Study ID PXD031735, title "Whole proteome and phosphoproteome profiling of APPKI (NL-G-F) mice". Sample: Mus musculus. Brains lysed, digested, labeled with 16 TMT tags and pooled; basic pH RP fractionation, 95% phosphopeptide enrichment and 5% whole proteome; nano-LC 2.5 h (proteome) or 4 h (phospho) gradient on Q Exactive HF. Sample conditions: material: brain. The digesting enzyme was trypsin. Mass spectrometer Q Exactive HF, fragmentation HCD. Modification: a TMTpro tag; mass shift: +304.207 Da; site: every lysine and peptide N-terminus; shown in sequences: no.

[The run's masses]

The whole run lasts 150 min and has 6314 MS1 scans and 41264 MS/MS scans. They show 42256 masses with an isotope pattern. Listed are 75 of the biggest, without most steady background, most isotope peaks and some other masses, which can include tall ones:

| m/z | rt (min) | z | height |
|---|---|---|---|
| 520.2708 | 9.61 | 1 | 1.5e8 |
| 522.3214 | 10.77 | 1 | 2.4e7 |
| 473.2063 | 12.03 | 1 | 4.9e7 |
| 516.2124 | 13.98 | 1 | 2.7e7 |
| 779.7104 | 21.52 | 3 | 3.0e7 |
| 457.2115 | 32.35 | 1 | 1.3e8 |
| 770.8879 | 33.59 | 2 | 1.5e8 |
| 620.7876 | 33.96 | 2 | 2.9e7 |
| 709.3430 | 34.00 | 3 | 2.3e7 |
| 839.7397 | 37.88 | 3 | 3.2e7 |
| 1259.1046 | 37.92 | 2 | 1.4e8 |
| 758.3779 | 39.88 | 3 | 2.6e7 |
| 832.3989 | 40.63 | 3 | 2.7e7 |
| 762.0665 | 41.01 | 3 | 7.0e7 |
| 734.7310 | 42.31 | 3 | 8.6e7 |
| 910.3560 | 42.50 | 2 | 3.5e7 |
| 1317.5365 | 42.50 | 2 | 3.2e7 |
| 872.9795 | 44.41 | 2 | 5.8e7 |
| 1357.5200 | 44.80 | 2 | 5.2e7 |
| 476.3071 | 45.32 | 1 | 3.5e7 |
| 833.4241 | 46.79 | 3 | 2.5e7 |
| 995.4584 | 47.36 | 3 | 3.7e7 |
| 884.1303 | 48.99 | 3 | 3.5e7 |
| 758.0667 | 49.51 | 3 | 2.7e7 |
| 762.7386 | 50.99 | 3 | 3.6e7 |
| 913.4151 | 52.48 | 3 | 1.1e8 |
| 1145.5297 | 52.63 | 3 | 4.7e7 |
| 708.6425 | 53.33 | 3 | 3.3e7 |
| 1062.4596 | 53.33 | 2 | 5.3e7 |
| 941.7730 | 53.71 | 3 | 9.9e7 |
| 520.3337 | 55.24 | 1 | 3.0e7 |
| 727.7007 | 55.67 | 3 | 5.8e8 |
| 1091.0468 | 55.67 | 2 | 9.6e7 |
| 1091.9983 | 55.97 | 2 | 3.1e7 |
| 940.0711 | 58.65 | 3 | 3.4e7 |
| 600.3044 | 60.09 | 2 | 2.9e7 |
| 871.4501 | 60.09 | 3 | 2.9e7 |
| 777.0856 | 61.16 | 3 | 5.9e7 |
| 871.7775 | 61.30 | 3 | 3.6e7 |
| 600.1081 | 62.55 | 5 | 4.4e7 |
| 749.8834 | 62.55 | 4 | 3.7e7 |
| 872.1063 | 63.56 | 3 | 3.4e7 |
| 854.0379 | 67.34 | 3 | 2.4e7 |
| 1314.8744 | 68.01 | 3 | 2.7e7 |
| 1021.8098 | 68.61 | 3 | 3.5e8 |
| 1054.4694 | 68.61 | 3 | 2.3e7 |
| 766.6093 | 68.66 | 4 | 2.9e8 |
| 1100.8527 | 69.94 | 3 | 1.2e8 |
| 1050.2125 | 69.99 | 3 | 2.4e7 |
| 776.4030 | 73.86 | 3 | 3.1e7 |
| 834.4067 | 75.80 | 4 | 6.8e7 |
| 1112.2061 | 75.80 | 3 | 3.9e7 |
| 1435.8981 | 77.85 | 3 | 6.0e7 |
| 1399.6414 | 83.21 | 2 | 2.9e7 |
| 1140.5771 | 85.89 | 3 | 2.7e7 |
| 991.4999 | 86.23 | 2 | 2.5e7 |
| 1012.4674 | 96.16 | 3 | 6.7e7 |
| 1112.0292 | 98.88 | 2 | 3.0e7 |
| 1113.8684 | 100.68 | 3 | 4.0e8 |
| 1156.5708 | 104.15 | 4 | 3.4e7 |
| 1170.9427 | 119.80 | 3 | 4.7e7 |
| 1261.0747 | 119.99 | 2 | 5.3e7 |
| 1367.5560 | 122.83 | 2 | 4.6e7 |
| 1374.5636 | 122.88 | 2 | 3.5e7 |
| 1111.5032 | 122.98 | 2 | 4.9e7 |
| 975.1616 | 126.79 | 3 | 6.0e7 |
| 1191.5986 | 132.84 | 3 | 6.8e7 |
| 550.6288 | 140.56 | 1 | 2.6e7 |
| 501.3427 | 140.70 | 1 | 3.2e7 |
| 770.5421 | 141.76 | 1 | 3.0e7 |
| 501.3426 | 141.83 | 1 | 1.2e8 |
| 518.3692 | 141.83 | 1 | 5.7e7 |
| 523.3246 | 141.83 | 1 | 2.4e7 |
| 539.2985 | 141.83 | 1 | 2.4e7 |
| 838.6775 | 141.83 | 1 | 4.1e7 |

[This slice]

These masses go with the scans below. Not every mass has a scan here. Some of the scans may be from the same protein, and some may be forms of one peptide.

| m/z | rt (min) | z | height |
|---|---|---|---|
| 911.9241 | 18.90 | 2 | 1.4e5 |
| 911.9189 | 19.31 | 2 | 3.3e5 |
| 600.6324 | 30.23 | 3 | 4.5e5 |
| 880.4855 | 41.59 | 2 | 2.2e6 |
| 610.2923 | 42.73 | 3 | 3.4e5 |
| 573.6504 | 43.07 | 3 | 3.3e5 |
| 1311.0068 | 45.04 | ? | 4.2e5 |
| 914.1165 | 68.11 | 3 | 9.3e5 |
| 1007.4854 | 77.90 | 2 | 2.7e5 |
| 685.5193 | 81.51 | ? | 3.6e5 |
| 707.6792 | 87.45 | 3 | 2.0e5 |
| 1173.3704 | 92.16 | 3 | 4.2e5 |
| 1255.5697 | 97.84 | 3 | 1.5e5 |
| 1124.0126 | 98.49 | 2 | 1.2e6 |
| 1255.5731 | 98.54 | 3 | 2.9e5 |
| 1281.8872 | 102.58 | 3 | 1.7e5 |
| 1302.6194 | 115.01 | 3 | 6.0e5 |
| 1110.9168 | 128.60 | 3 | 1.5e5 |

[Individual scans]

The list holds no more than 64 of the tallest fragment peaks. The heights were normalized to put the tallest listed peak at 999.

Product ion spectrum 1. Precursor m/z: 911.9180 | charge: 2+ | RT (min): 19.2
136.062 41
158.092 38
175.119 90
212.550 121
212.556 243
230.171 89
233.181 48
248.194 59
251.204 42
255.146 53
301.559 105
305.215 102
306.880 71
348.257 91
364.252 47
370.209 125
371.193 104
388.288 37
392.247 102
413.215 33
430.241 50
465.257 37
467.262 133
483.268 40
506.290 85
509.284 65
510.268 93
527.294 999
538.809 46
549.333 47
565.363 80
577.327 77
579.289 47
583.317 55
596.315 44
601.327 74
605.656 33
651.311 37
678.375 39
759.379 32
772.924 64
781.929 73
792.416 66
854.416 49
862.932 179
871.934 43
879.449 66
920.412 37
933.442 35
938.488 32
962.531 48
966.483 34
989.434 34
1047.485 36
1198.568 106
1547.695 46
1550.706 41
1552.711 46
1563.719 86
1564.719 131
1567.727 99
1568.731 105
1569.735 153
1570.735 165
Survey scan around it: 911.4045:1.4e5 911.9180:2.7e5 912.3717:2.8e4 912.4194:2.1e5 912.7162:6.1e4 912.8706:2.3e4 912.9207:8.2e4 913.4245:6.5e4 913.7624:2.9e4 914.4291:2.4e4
Marked peaks: 175.119: y1, 430.241: y4, 527.294: y5, 392.247: b1, 506.290: b2, 577.327: b3, 678.375: b4, 792.416: b5, 879.449: b6, 966.483: b7, 158.092: y1-NH3, 413.215: y4-NH3, 509.284: y5-H2O, 510.268: y5-NH3, 596.315: y6-H3PO4, 759.379: y7-H3PO4, 933.442: y9-H3PO4, 1047.485: y10-H3PO4, 1198.568: b9-H3PO4, 364.252: a1, 549.333: a3, 938.488: a7, 862.932: precursor-H3PO4²⁺, 305.215: intact tag
Proposed peptide: SNATNSSYS[Phospho]PPTGR
Chance of being right: 99%

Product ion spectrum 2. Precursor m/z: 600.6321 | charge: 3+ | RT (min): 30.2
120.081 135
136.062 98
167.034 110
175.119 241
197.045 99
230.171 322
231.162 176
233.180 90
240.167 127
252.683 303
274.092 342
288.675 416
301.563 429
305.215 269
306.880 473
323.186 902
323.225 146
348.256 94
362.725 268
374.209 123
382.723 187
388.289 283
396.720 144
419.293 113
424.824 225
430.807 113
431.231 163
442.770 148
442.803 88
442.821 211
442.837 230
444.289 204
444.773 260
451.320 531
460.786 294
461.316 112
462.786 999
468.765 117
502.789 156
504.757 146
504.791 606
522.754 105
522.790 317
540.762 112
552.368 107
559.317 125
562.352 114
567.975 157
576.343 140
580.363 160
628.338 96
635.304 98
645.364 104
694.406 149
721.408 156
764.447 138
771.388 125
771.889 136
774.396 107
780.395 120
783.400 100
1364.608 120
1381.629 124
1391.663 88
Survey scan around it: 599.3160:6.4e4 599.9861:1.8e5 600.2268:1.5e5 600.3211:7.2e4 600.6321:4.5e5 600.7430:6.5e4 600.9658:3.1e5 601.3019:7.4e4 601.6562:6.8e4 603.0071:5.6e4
Marked peaks: 451.320: y1, 580.363: y2, 694.406: y3, 461.316: b1, 231.162: b1²⁺, 576.343: b2, 288.675: b2²⁺, 562.352: y2-H2O, 559.317: b2-NH3, 645.364: b3-H3PO4, 323.186: b3-H3PO4²⁺, 396.720: b4-H3PO4²⁺, 504.757: b6-H3PO4²⁺, 567.975: precursor-H3PO4³⁺, 120.081: immonium F, 305.215: intact tag
Proposed peptide: RDS[Phospho]FSENEK
Chance of being right: 99%

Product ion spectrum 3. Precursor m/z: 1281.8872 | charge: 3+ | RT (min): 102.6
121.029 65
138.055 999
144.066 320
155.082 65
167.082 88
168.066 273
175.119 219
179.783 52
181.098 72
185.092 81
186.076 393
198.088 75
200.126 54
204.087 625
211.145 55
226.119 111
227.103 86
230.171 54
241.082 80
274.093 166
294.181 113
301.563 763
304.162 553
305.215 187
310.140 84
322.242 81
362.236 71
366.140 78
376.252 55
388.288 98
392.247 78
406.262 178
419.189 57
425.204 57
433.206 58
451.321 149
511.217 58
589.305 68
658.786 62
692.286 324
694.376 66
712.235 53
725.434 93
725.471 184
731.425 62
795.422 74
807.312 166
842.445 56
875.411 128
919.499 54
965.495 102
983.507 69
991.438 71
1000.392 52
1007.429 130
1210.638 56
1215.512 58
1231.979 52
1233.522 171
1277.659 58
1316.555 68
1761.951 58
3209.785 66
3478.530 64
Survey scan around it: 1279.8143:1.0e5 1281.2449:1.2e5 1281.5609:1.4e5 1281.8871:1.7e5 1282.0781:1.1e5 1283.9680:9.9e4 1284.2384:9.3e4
Marked peaks: 175.119: y1, 304.162: y2, 419.189: y3, 692.286: y6, 807.312: y7, 1007.429: y9, 1233.522: y11, 694.376: b3, 795.422: b4, 983.507: b6, 1215.512: y11-H2O, 1316.555: y12-H2O, 658.786: y12-H2O²⁺, 731.425: b4-CH4SO, 965.495: b6-H2O, 305.215: intact tag
Proposed peptide: M[Oxidation]ELTSTPS[Phospho]QES[Phospho]AGGDLQSPLTPESIN[Deamidated]GTDDER
Chance of being right: 90%

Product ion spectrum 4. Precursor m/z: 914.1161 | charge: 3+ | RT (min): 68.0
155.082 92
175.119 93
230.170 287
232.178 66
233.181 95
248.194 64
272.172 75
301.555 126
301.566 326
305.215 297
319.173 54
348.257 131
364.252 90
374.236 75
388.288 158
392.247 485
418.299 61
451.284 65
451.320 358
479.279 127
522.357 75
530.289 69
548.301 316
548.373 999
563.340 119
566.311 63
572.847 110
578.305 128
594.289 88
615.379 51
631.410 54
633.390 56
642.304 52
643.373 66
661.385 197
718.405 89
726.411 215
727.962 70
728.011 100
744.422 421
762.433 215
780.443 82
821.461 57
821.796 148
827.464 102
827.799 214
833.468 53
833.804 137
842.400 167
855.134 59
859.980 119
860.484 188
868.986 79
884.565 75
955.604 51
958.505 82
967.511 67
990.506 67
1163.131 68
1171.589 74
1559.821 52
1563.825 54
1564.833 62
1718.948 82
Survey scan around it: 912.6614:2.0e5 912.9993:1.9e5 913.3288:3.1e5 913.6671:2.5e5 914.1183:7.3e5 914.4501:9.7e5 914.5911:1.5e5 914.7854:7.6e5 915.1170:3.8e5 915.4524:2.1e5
Marked peaks: 451.320: y1, 548.373: y2, 392.247: b1, 479.279: b2, 566.311: b3, 780.443: b5, 631.410: y3-H3PO4, 884.565: y5-H3PO4, 955.604: y6-H3PO4, 548.301: b3-H2O, 661.385: b4-H2O, 762.433: b5-H2O, 364.252: a1, 451.284: a2, 305.215: intact tag
Proposed peptide: SSSLTPGLGGPDS[Phospho]M[Oxidation]APRT[Phospho]PK
Chance of being right: 45%
Runners-up: SSSLT[Phospho]PGLGGPDSM[Oxidation]APRT[Phospho]PK 30%; SSS[Phospho]LTPGLGGPDSM[Oxidation]APRT[Phospho]PK 15%
Too few site-determining ions to place the modification firmly.

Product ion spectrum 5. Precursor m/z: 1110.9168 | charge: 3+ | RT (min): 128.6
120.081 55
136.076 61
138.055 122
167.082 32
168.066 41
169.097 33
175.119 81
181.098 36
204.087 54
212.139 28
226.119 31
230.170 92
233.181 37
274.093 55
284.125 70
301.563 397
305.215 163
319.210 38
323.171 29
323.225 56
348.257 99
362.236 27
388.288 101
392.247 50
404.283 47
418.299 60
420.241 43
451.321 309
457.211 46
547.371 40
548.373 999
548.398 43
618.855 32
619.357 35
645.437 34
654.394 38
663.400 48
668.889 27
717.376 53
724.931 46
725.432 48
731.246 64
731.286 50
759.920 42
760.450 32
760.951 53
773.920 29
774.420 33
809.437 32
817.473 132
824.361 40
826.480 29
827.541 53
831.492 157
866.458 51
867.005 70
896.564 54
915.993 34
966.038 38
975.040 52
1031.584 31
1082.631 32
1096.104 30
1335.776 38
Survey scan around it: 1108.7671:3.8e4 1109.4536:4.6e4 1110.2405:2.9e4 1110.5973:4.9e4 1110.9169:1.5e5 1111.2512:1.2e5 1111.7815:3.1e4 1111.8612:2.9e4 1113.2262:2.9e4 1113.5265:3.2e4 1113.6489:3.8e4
Marked peaks: -
Proposed peptide: not identified

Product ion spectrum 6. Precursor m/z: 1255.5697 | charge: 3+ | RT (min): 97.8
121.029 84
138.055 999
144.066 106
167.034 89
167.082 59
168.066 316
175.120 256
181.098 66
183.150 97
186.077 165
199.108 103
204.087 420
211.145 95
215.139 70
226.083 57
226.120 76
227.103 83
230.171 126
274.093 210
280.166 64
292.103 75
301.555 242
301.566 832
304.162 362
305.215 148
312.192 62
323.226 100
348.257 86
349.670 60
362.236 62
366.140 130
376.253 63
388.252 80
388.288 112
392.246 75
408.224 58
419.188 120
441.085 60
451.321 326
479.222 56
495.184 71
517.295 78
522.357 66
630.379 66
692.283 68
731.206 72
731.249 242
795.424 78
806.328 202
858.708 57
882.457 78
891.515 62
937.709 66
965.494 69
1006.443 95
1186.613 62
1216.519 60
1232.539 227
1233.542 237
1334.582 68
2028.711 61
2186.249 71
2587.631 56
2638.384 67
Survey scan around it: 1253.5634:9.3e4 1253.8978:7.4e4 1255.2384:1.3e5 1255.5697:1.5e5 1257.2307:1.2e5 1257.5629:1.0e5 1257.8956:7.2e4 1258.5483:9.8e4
Marked peaks: 175.120: y1, 304.162: y2, 419.188: y3, 692.283: y6, 806.328: y7, 1006.443: y9, 1232.539: y11, 795.424: b4, 882.457: b5, 517.295: b2-CH4SO, 630.379: b3-CH4SO, 965.494: b6-H3PO4, 305.215: intact tag, 1233.542: y11 isotope
Proposed peptide: M[Oxidation]ELTST[Phospho]PSQESAGGDLQSPLTPESINGTDDER selected as M+2
Chance of being right: 55%
Runners-up: M[Oxidation]ELTSTPSQESAGGDLQSPLT[Phospho]PESINGTDDER selected as M+2 10%; M[Oxidation]ELTSTPSQESAGGDLQS[Phospho]PLTPESINGTDDER selected as M+2 10%; M[Oxidation]ELTSTPS[Phospho]QESAGGDLQSPLTPESINGTDDER selected as M+2 5%; other 20%
Too few site-determining ions to place the modification firmly.

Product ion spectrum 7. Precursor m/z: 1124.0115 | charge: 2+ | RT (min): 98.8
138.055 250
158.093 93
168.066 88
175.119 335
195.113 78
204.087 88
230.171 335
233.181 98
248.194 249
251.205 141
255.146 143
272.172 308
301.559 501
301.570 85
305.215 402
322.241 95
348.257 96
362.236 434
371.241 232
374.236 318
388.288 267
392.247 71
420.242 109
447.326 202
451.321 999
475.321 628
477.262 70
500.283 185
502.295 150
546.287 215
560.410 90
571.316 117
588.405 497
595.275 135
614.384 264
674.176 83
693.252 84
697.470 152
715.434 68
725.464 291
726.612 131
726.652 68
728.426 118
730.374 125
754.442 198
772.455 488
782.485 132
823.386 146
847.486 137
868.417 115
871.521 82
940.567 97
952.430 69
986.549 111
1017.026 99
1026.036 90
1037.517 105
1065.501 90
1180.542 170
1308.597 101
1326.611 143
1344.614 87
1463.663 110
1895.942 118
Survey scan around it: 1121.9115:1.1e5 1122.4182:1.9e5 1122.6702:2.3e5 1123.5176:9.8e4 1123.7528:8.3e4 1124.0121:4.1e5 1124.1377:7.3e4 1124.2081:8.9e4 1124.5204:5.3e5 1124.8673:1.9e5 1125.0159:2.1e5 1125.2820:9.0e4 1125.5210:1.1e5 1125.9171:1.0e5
Marked peaks: 175.119: y1, 272.172: y2, 371.241: y3, 500.283: y4, 730.374: y6, 362.236: b1, 475.321: b2, 588.405: b3, 725.464: b4, 782.485: b5, 158.093: y1-NH3, 255.146: y2-NH3, 447.326: a2, 560.410: a3, 697.470: a4, 305.215: intact tag
Proposed peptide: GLLHGWS[Phospho]QSS[Phospho]TEEVPR
Chance of being right: 50%
Runners-up: GLLHGWSQS[Phospho]S[Phospho]TEEVPR 25%; GLLHGWS[Phospho]QS[Phospho]STEEVPR 15%
Too few site-determining ions to place the modification firmly.

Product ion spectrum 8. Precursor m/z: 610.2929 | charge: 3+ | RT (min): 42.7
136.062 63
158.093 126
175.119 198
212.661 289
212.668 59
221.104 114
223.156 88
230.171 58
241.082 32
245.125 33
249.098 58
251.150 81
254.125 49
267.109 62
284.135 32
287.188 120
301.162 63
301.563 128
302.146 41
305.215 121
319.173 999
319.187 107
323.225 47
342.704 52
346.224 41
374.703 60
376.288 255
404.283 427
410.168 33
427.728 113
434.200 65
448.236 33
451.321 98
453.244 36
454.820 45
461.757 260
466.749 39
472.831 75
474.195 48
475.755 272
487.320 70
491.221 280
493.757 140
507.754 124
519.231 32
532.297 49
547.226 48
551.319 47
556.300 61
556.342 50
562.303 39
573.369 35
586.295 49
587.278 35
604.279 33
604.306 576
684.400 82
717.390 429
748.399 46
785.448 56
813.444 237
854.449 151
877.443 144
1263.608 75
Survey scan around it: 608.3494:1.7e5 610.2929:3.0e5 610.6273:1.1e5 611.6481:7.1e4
Marked peaks: 175.119: y1, 319.173: y3, 434.200: y4, 491.221: y5, 604.306: y6, 717.390: y7, 854.449: y8, 427.728: y8²⁺, 404.283: b1, 551.319: b2, 158.093: y1-NH3, 245.125: y2-NH3, 301.162: y3-H2O, 302.146: y3-NH3, 474.195: y5-NH3, 586.295: y6-H2O, 587.278: y6-NH3, 487.320: b2-CH4SO, 748.399: b4-H3PO4, 877.443: b5-H3PO4, 507.754: b6-H3PO4²⁺, 376.288: a1, 223.156: internal-HL-CO, 249.098: internal-EH-H2O, 251.150: internal-HL, 267.109: internal-EH, 305.215: intact tag
Proposed peptide: VM[Oxidation]S[Phospho]QEHLLGDGSR
Chance of being right: 99%

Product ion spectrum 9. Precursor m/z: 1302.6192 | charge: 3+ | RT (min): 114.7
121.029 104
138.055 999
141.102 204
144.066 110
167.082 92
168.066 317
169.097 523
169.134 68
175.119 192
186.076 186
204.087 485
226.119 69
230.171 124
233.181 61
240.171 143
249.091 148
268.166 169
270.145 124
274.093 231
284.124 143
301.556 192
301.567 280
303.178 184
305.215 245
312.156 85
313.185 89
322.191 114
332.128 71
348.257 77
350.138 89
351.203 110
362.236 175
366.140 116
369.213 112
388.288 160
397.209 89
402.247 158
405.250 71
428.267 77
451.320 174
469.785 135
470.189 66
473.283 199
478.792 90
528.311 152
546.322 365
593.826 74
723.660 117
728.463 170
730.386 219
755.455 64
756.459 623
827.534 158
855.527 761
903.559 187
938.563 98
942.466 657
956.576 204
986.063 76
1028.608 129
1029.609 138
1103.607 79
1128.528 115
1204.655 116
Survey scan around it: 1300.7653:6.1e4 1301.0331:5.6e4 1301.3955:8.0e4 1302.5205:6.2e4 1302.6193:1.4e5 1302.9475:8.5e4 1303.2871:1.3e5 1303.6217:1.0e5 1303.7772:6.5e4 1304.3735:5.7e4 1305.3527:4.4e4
Marked peaks: 175.119: y1, 303.178: y2, 402.247: y3, 473.283: y4, 730.386: y6, 942.466: y8, 1128.528: y10, 362.236: b1, 546.322: b3, 756.459: b5, 855.527: b6, 956.576: b7, 1103.607: b8, 1204.655: b9, 528.311: b3-H2O, 938.563: b7-H2O, 728.463: a5, 827.534: a6, 268.166: internal-PAV, 270.145: internal-TPA, 284.124: internal-GEP, 312.156: internal-PVD, 332.128: internal-TM[Oxidation]T-H2O, 350.138: internal-TM[Oxidation]T, 369.213: internal-TPAV, 470.189: internal-EPDQ, 305.215: intact tag
Proposed peptide: GPSPLVTM[Oxidation]TPAVPAVT[Phospho]PVDEESSDGEPDQEAVQR
Chance of being right: 30%
Runners-up: GPSPLVTM[Oxidation]T[Phospho]PAVPAVTPVDEESSDGEPDQEAVQR 20%; GPSPLVTM[Oxidation]TPAVPAVTPVDEESS[Phospho]DGEPDQEAVQR 20%; GPSPLVTM[Oxidation]TPAVPAVTPVDEES[Phospho]SDGEPDQEAVQR 15%
Too few site-determining ions to place the modification firmly.

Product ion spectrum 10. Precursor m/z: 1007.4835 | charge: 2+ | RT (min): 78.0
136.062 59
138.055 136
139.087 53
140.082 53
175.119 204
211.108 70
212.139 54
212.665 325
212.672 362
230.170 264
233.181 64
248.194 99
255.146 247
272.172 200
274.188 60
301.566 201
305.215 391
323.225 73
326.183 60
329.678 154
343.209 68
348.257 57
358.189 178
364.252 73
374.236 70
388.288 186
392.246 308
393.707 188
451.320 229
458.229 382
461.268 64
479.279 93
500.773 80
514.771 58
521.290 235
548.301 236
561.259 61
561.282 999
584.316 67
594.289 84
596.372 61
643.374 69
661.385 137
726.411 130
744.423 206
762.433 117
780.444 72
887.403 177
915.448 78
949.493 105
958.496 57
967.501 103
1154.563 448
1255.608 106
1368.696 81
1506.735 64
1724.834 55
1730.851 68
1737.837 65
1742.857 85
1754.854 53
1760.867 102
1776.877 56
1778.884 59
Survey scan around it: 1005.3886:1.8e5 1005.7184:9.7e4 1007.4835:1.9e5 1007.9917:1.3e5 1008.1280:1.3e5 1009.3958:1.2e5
Marked peaks: 175.119: y1, 272.172: y2, 343.209: y3, 561.282: y5, 887.403: y9, 1154.563: y12, 1255.608: y13, 1368.696: y14, 392.246: b1, 479.279: b2, 255.146: y2-NH3, 326.183: y3-NH3, 461.268: b2-H2O, 548.301: b3-H3PO4, 661.385: b4-H3PO4, 762.433: b5-H3PO4, 364.252: a1, 958.496: precursor-H3PO4²⁺, 305.215: intact tag
Proposed peptide: SSS[Phospho]LTPGLGGPDSMAPR
Chance of being right: 95%

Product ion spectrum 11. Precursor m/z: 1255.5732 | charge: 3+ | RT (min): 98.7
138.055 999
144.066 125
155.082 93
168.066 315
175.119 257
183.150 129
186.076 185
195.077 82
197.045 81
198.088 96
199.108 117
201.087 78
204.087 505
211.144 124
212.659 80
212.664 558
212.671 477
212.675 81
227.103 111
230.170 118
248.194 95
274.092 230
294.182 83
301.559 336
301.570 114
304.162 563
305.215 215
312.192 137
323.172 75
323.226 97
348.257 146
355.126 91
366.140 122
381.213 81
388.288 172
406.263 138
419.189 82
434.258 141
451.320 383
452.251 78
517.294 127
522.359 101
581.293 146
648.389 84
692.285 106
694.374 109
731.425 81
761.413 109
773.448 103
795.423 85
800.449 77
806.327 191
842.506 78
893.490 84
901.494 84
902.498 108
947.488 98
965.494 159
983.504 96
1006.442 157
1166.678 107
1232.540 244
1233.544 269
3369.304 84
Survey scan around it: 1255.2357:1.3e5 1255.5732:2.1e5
Marked peaks: 175.119: y1, 304.162: y2, 419.189: y3, 692.285: y6, 806.327: y7, 1006.442: y9, 1232.540: y11, 452.251: b1, 581.293: b2, 694.374: b3, 795.423: b4, 983.504: b6, 517.294: b2-CH4SO, 731.425: b4-CH4SO, 965.494: b6-H2O, 305.215: intact tag, 1233.544: y11 isotope
Proposed peptide: M[Oxidation]ELTSTPSQESAGGDLQSPLT[Phospho]PESINGTDDER selected as M+2
Chance of being right: 30%
Runners-up: M[Oxidation]ELTSTPS[Phospho]QESAGGDLQSPLTPESINGTDDER selected as M+2 20%; M[Oxidation]ELTSTPSQESAGGDLQS[Phospho]PLTPESINGTDDER selected as M+2 20%; M[Oxidation]ELTSTPSQES[Phospho]AGGDLQSPLTPESINGTDDER selected as M+2 10%; other 20%
Too few site-determining ions to place the modification firmly.

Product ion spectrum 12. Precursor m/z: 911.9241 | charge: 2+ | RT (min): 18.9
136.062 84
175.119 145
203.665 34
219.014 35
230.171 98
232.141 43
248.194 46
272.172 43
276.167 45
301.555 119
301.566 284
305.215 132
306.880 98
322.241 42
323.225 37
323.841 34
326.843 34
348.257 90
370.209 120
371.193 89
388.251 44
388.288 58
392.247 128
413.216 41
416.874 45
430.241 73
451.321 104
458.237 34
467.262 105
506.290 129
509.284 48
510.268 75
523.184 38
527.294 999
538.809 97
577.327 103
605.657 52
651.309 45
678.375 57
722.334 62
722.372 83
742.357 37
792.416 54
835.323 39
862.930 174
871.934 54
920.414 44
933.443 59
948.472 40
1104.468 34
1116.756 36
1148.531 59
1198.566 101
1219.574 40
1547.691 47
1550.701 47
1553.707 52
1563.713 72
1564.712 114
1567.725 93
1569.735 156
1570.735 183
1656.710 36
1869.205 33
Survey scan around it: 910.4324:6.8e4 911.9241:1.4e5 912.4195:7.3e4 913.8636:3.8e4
The same precursor as scan 1 and at about the same time. The peaks in common include scan 1's b1, b2, b3, b4, b5, y1, y4 and y5.
Marked peaks: 175.119: y1, 232.141: y2, 430.241: y4, 527.294: y5, 392.247: b1, 506.290: b2, 577.327: b3, 678.375: b4, 792.416: b5, 413.216: y4-NH3, 509.284: y5-H2O, 510.268: y5-NH3, 933.443: y9-H3PO4, 1148.531: y11-H3PO4, 1219.574: y12-H3PO4, 948.472: b7-H2O, 1198.566: b9-H3PO4, 862.930: precursor-H3PO4²⁺, 305.215: intact tag
Proposed peptide: SNATNSSYS[Phospho]PPTGR
Chance of being right: 75%
Runners-up: SNATNSS[Phospho]YSPPTGR 15%; SNATNS[Phospho]SYSPPTGR 10%
Too few site-determining ions to place the modification firmly.

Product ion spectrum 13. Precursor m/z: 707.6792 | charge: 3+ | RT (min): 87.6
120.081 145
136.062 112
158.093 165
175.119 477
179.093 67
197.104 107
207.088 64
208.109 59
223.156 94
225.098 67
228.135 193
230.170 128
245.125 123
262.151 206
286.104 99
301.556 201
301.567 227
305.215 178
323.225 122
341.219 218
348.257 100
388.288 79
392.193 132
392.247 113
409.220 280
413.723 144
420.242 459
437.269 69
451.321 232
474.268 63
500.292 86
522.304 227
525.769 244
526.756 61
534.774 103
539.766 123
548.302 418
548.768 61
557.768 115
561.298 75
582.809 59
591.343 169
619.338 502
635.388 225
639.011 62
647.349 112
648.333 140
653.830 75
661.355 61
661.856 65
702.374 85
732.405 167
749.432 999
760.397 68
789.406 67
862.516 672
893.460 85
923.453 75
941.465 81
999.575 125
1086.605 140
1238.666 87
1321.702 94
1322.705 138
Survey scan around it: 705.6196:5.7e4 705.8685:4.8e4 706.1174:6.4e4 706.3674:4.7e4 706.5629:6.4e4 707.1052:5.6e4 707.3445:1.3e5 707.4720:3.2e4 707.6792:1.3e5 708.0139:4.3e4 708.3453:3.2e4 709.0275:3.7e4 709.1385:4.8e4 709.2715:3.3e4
Marked peaks: 175.119: y1, 262.151: y2, 409.220: y3, 522.304: y4, 635.388: y5, 749.432: y6, 862.516: y7, 999.575: y8, 500.292: y8²⁺, 1086.605: y9, 420.242: b1, 548.302: b2, 619.338: b3, 158.093: y1-NH3, 245.125: y2-NH3, 392.193: y3-NH3, 732.405: y6-NH3, 702.374: b4-H2O, 789.406: b5-H3PO4, 392.247: a1, 591.343: a3, 197.104: internal-SH-CO, 207.088: internal-SH-H2O, 225.098: internal-SH, 228.135: internal-IN, 341.219: internal-INL, 120.081: immonium F, 305.215: intact tag
Proposed peptide: DQATS[Phospho]M[Oxidation]SHINLLFSR selected as M+1
Chance of being right: 65%
Runners-up: DQAT[Phospho]SM[Oxidation]SHINLLFSR selected as M+1 35%
Too few site-determining ions to place the modification firmly.

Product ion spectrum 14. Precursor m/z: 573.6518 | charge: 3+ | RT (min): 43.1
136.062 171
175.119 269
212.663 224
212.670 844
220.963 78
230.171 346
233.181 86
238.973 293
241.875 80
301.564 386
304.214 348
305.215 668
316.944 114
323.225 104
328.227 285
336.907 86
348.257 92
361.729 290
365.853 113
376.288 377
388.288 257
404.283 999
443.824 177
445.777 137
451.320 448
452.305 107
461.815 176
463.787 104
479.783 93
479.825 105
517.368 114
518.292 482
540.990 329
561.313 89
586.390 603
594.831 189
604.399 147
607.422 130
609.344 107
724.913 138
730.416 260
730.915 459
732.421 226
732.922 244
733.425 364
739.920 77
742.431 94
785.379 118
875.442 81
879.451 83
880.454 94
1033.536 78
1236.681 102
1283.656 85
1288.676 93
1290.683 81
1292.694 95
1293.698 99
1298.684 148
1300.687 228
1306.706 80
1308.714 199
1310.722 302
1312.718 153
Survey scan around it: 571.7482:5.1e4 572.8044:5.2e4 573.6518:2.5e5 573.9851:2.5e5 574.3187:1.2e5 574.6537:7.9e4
Marked peaks: 451.320: y1, 607.422: y2, 304.214: y2²⁺, 361.729: y3²⁺, 518.292: y6²⁺, 404.283: b1, 517.368: b2, 609.344: y8-H3PO4²⁺, 586.390: b3-H3PO4, 376.288: a1, 540.990: precursor-H3PO4³⁺, 305.215: intact tag
Proposed peptide: VIS[Phospho]PSEDRK
Chance of being right: 98%

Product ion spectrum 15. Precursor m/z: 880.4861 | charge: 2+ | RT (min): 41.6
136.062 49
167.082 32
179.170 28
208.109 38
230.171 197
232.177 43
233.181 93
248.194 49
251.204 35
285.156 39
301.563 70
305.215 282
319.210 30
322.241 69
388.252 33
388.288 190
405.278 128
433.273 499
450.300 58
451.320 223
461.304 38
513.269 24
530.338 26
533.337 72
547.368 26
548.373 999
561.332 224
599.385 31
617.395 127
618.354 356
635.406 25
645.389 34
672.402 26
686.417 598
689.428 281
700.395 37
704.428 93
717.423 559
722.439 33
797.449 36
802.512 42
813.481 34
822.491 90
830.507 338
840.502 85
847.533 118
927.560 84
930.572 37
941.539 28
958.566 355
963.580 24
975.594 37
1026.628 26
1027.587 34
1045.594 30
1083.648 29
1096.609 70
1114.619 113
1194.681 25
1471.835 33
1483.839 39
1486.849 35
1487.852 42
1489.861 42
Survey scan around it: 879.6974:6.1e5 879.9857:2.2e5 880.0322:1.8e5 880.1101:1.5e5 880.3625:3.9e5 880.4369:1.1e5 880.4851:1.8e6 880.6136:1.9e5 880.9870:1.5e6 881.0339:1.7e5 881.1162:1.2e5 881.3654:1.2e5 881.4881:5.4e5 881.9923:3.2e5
Marked peaks: 451.320: y1, 548.373: y2, 433.273: b1, 561.332: b2, 618.354: b3, 717.423: b4, 830.507: b5, 958.566: b6, 1045.594: b7, 617.395: y3-H3PO4, 704.428: y4-H3PO4, 513.269: y6-H2O²⁺, 700.395: b4-NH3, 813.481: b5-NH3, 941.539: b6-NH3, 1027.587: b7-H2O, 1114.619: b8-H3PO4, 405.278: a1, 533.337: a2, 689.428: a4, 802.512: a5, 930.572: a6, 285.156: internal-QGV, 305.215: intact tag
Proposed peptide: QQGVLQSS[Phospho]PK
Chance of being right: 95%

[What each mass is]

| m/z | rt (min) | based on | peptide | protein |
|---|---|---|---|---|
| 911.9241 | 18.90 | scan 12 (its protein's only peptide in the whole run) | SNATNSSYS[Phospho]PPTGR (site uncertain) | Tiam1 (rests on one peptide) |
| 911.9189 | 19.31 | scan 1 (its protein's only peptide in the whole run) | SNATNSSYS[Phospho]PPTGR | Tiam1 (rests on one peptide) |
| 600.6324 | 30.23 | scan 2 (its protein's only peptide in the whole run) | RDS[Phospho]FSENEK | Cwc22 (rests on one peptide) |
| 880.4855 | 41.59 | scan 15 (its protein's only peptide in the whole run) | QQGVLQSS[Phospho]PK | Plppr4 (rests on one peptide) |
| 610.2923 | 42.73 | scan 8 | VM[Oxidation]S[Phospho]QEHLLGDGSR | Shisa7 |
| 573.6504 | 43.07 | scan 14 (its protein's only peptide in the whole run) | VIS[Phospho]PSEDRK | Prkca (rests on one peptide) |
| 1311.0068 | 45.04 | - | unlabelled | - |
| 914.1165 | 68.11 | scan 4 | SSSLTPGLGGPDS[Phospho]M[Oxidation]APRT[Phospho]PK (site uncertain) | Shisa7 |
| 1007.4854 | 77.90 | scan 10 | SSS[Phospho]LTPGLGGPDSMAPR | Shisa7 |
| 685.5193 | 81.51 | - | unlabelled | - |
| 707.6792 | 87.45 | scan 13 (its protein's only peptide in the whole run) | DQATS[Phospho]M[Oxidation]SHINLLFSR selected as M+1 (site uncertain) | Fam171a1 (rests on one peptide) |
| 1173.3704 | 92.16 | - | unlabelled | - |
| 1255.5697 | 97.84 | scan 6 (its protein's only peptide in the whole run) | M[Oxidation]ELTST[Phospho]PSQESAGGDLQSPLTPESINGTDDER selected as M+2 (uncertain) | Homer1, if the peptide is right (rests on one peptide) |
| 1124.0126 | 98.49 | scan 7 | GLLHGWS[Phospho]QSS[Phospho]TEEVPR (site uncertain) | Sorbs2 |
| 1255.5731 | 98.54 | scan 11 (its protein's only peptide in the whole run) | M[Oxidation]ELTSTPSQESAGGDLQSPLT[Phospho]PESINGTDDER selected as M+2 (site uncertain) | Homer1 (rests on one peptide) |
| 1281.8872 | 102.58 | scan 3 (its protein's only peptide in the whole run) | M[Oxidation]ELTSTPS[Phospho]QES[Phospho]AGGDLQSPLTPESIN[Deamidated]GTDDER | Homer1 (rests on one peptide) |
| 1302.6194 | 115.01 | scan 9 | GPSPLVTM[Oxidation]TPAVPAVT[Phospho]PVDEESSDGEPDQEAVQR (site uncertain) | Sik3 |
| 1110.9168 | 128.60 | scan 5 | unlabelled | - |

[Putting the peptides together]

- Scans 4, 8 and 10: 3 peptides of Protein shisa-7 (Shisa7, Q8C3Q5). These scans cover residues 248-267 and 403-415 of its 558 residues.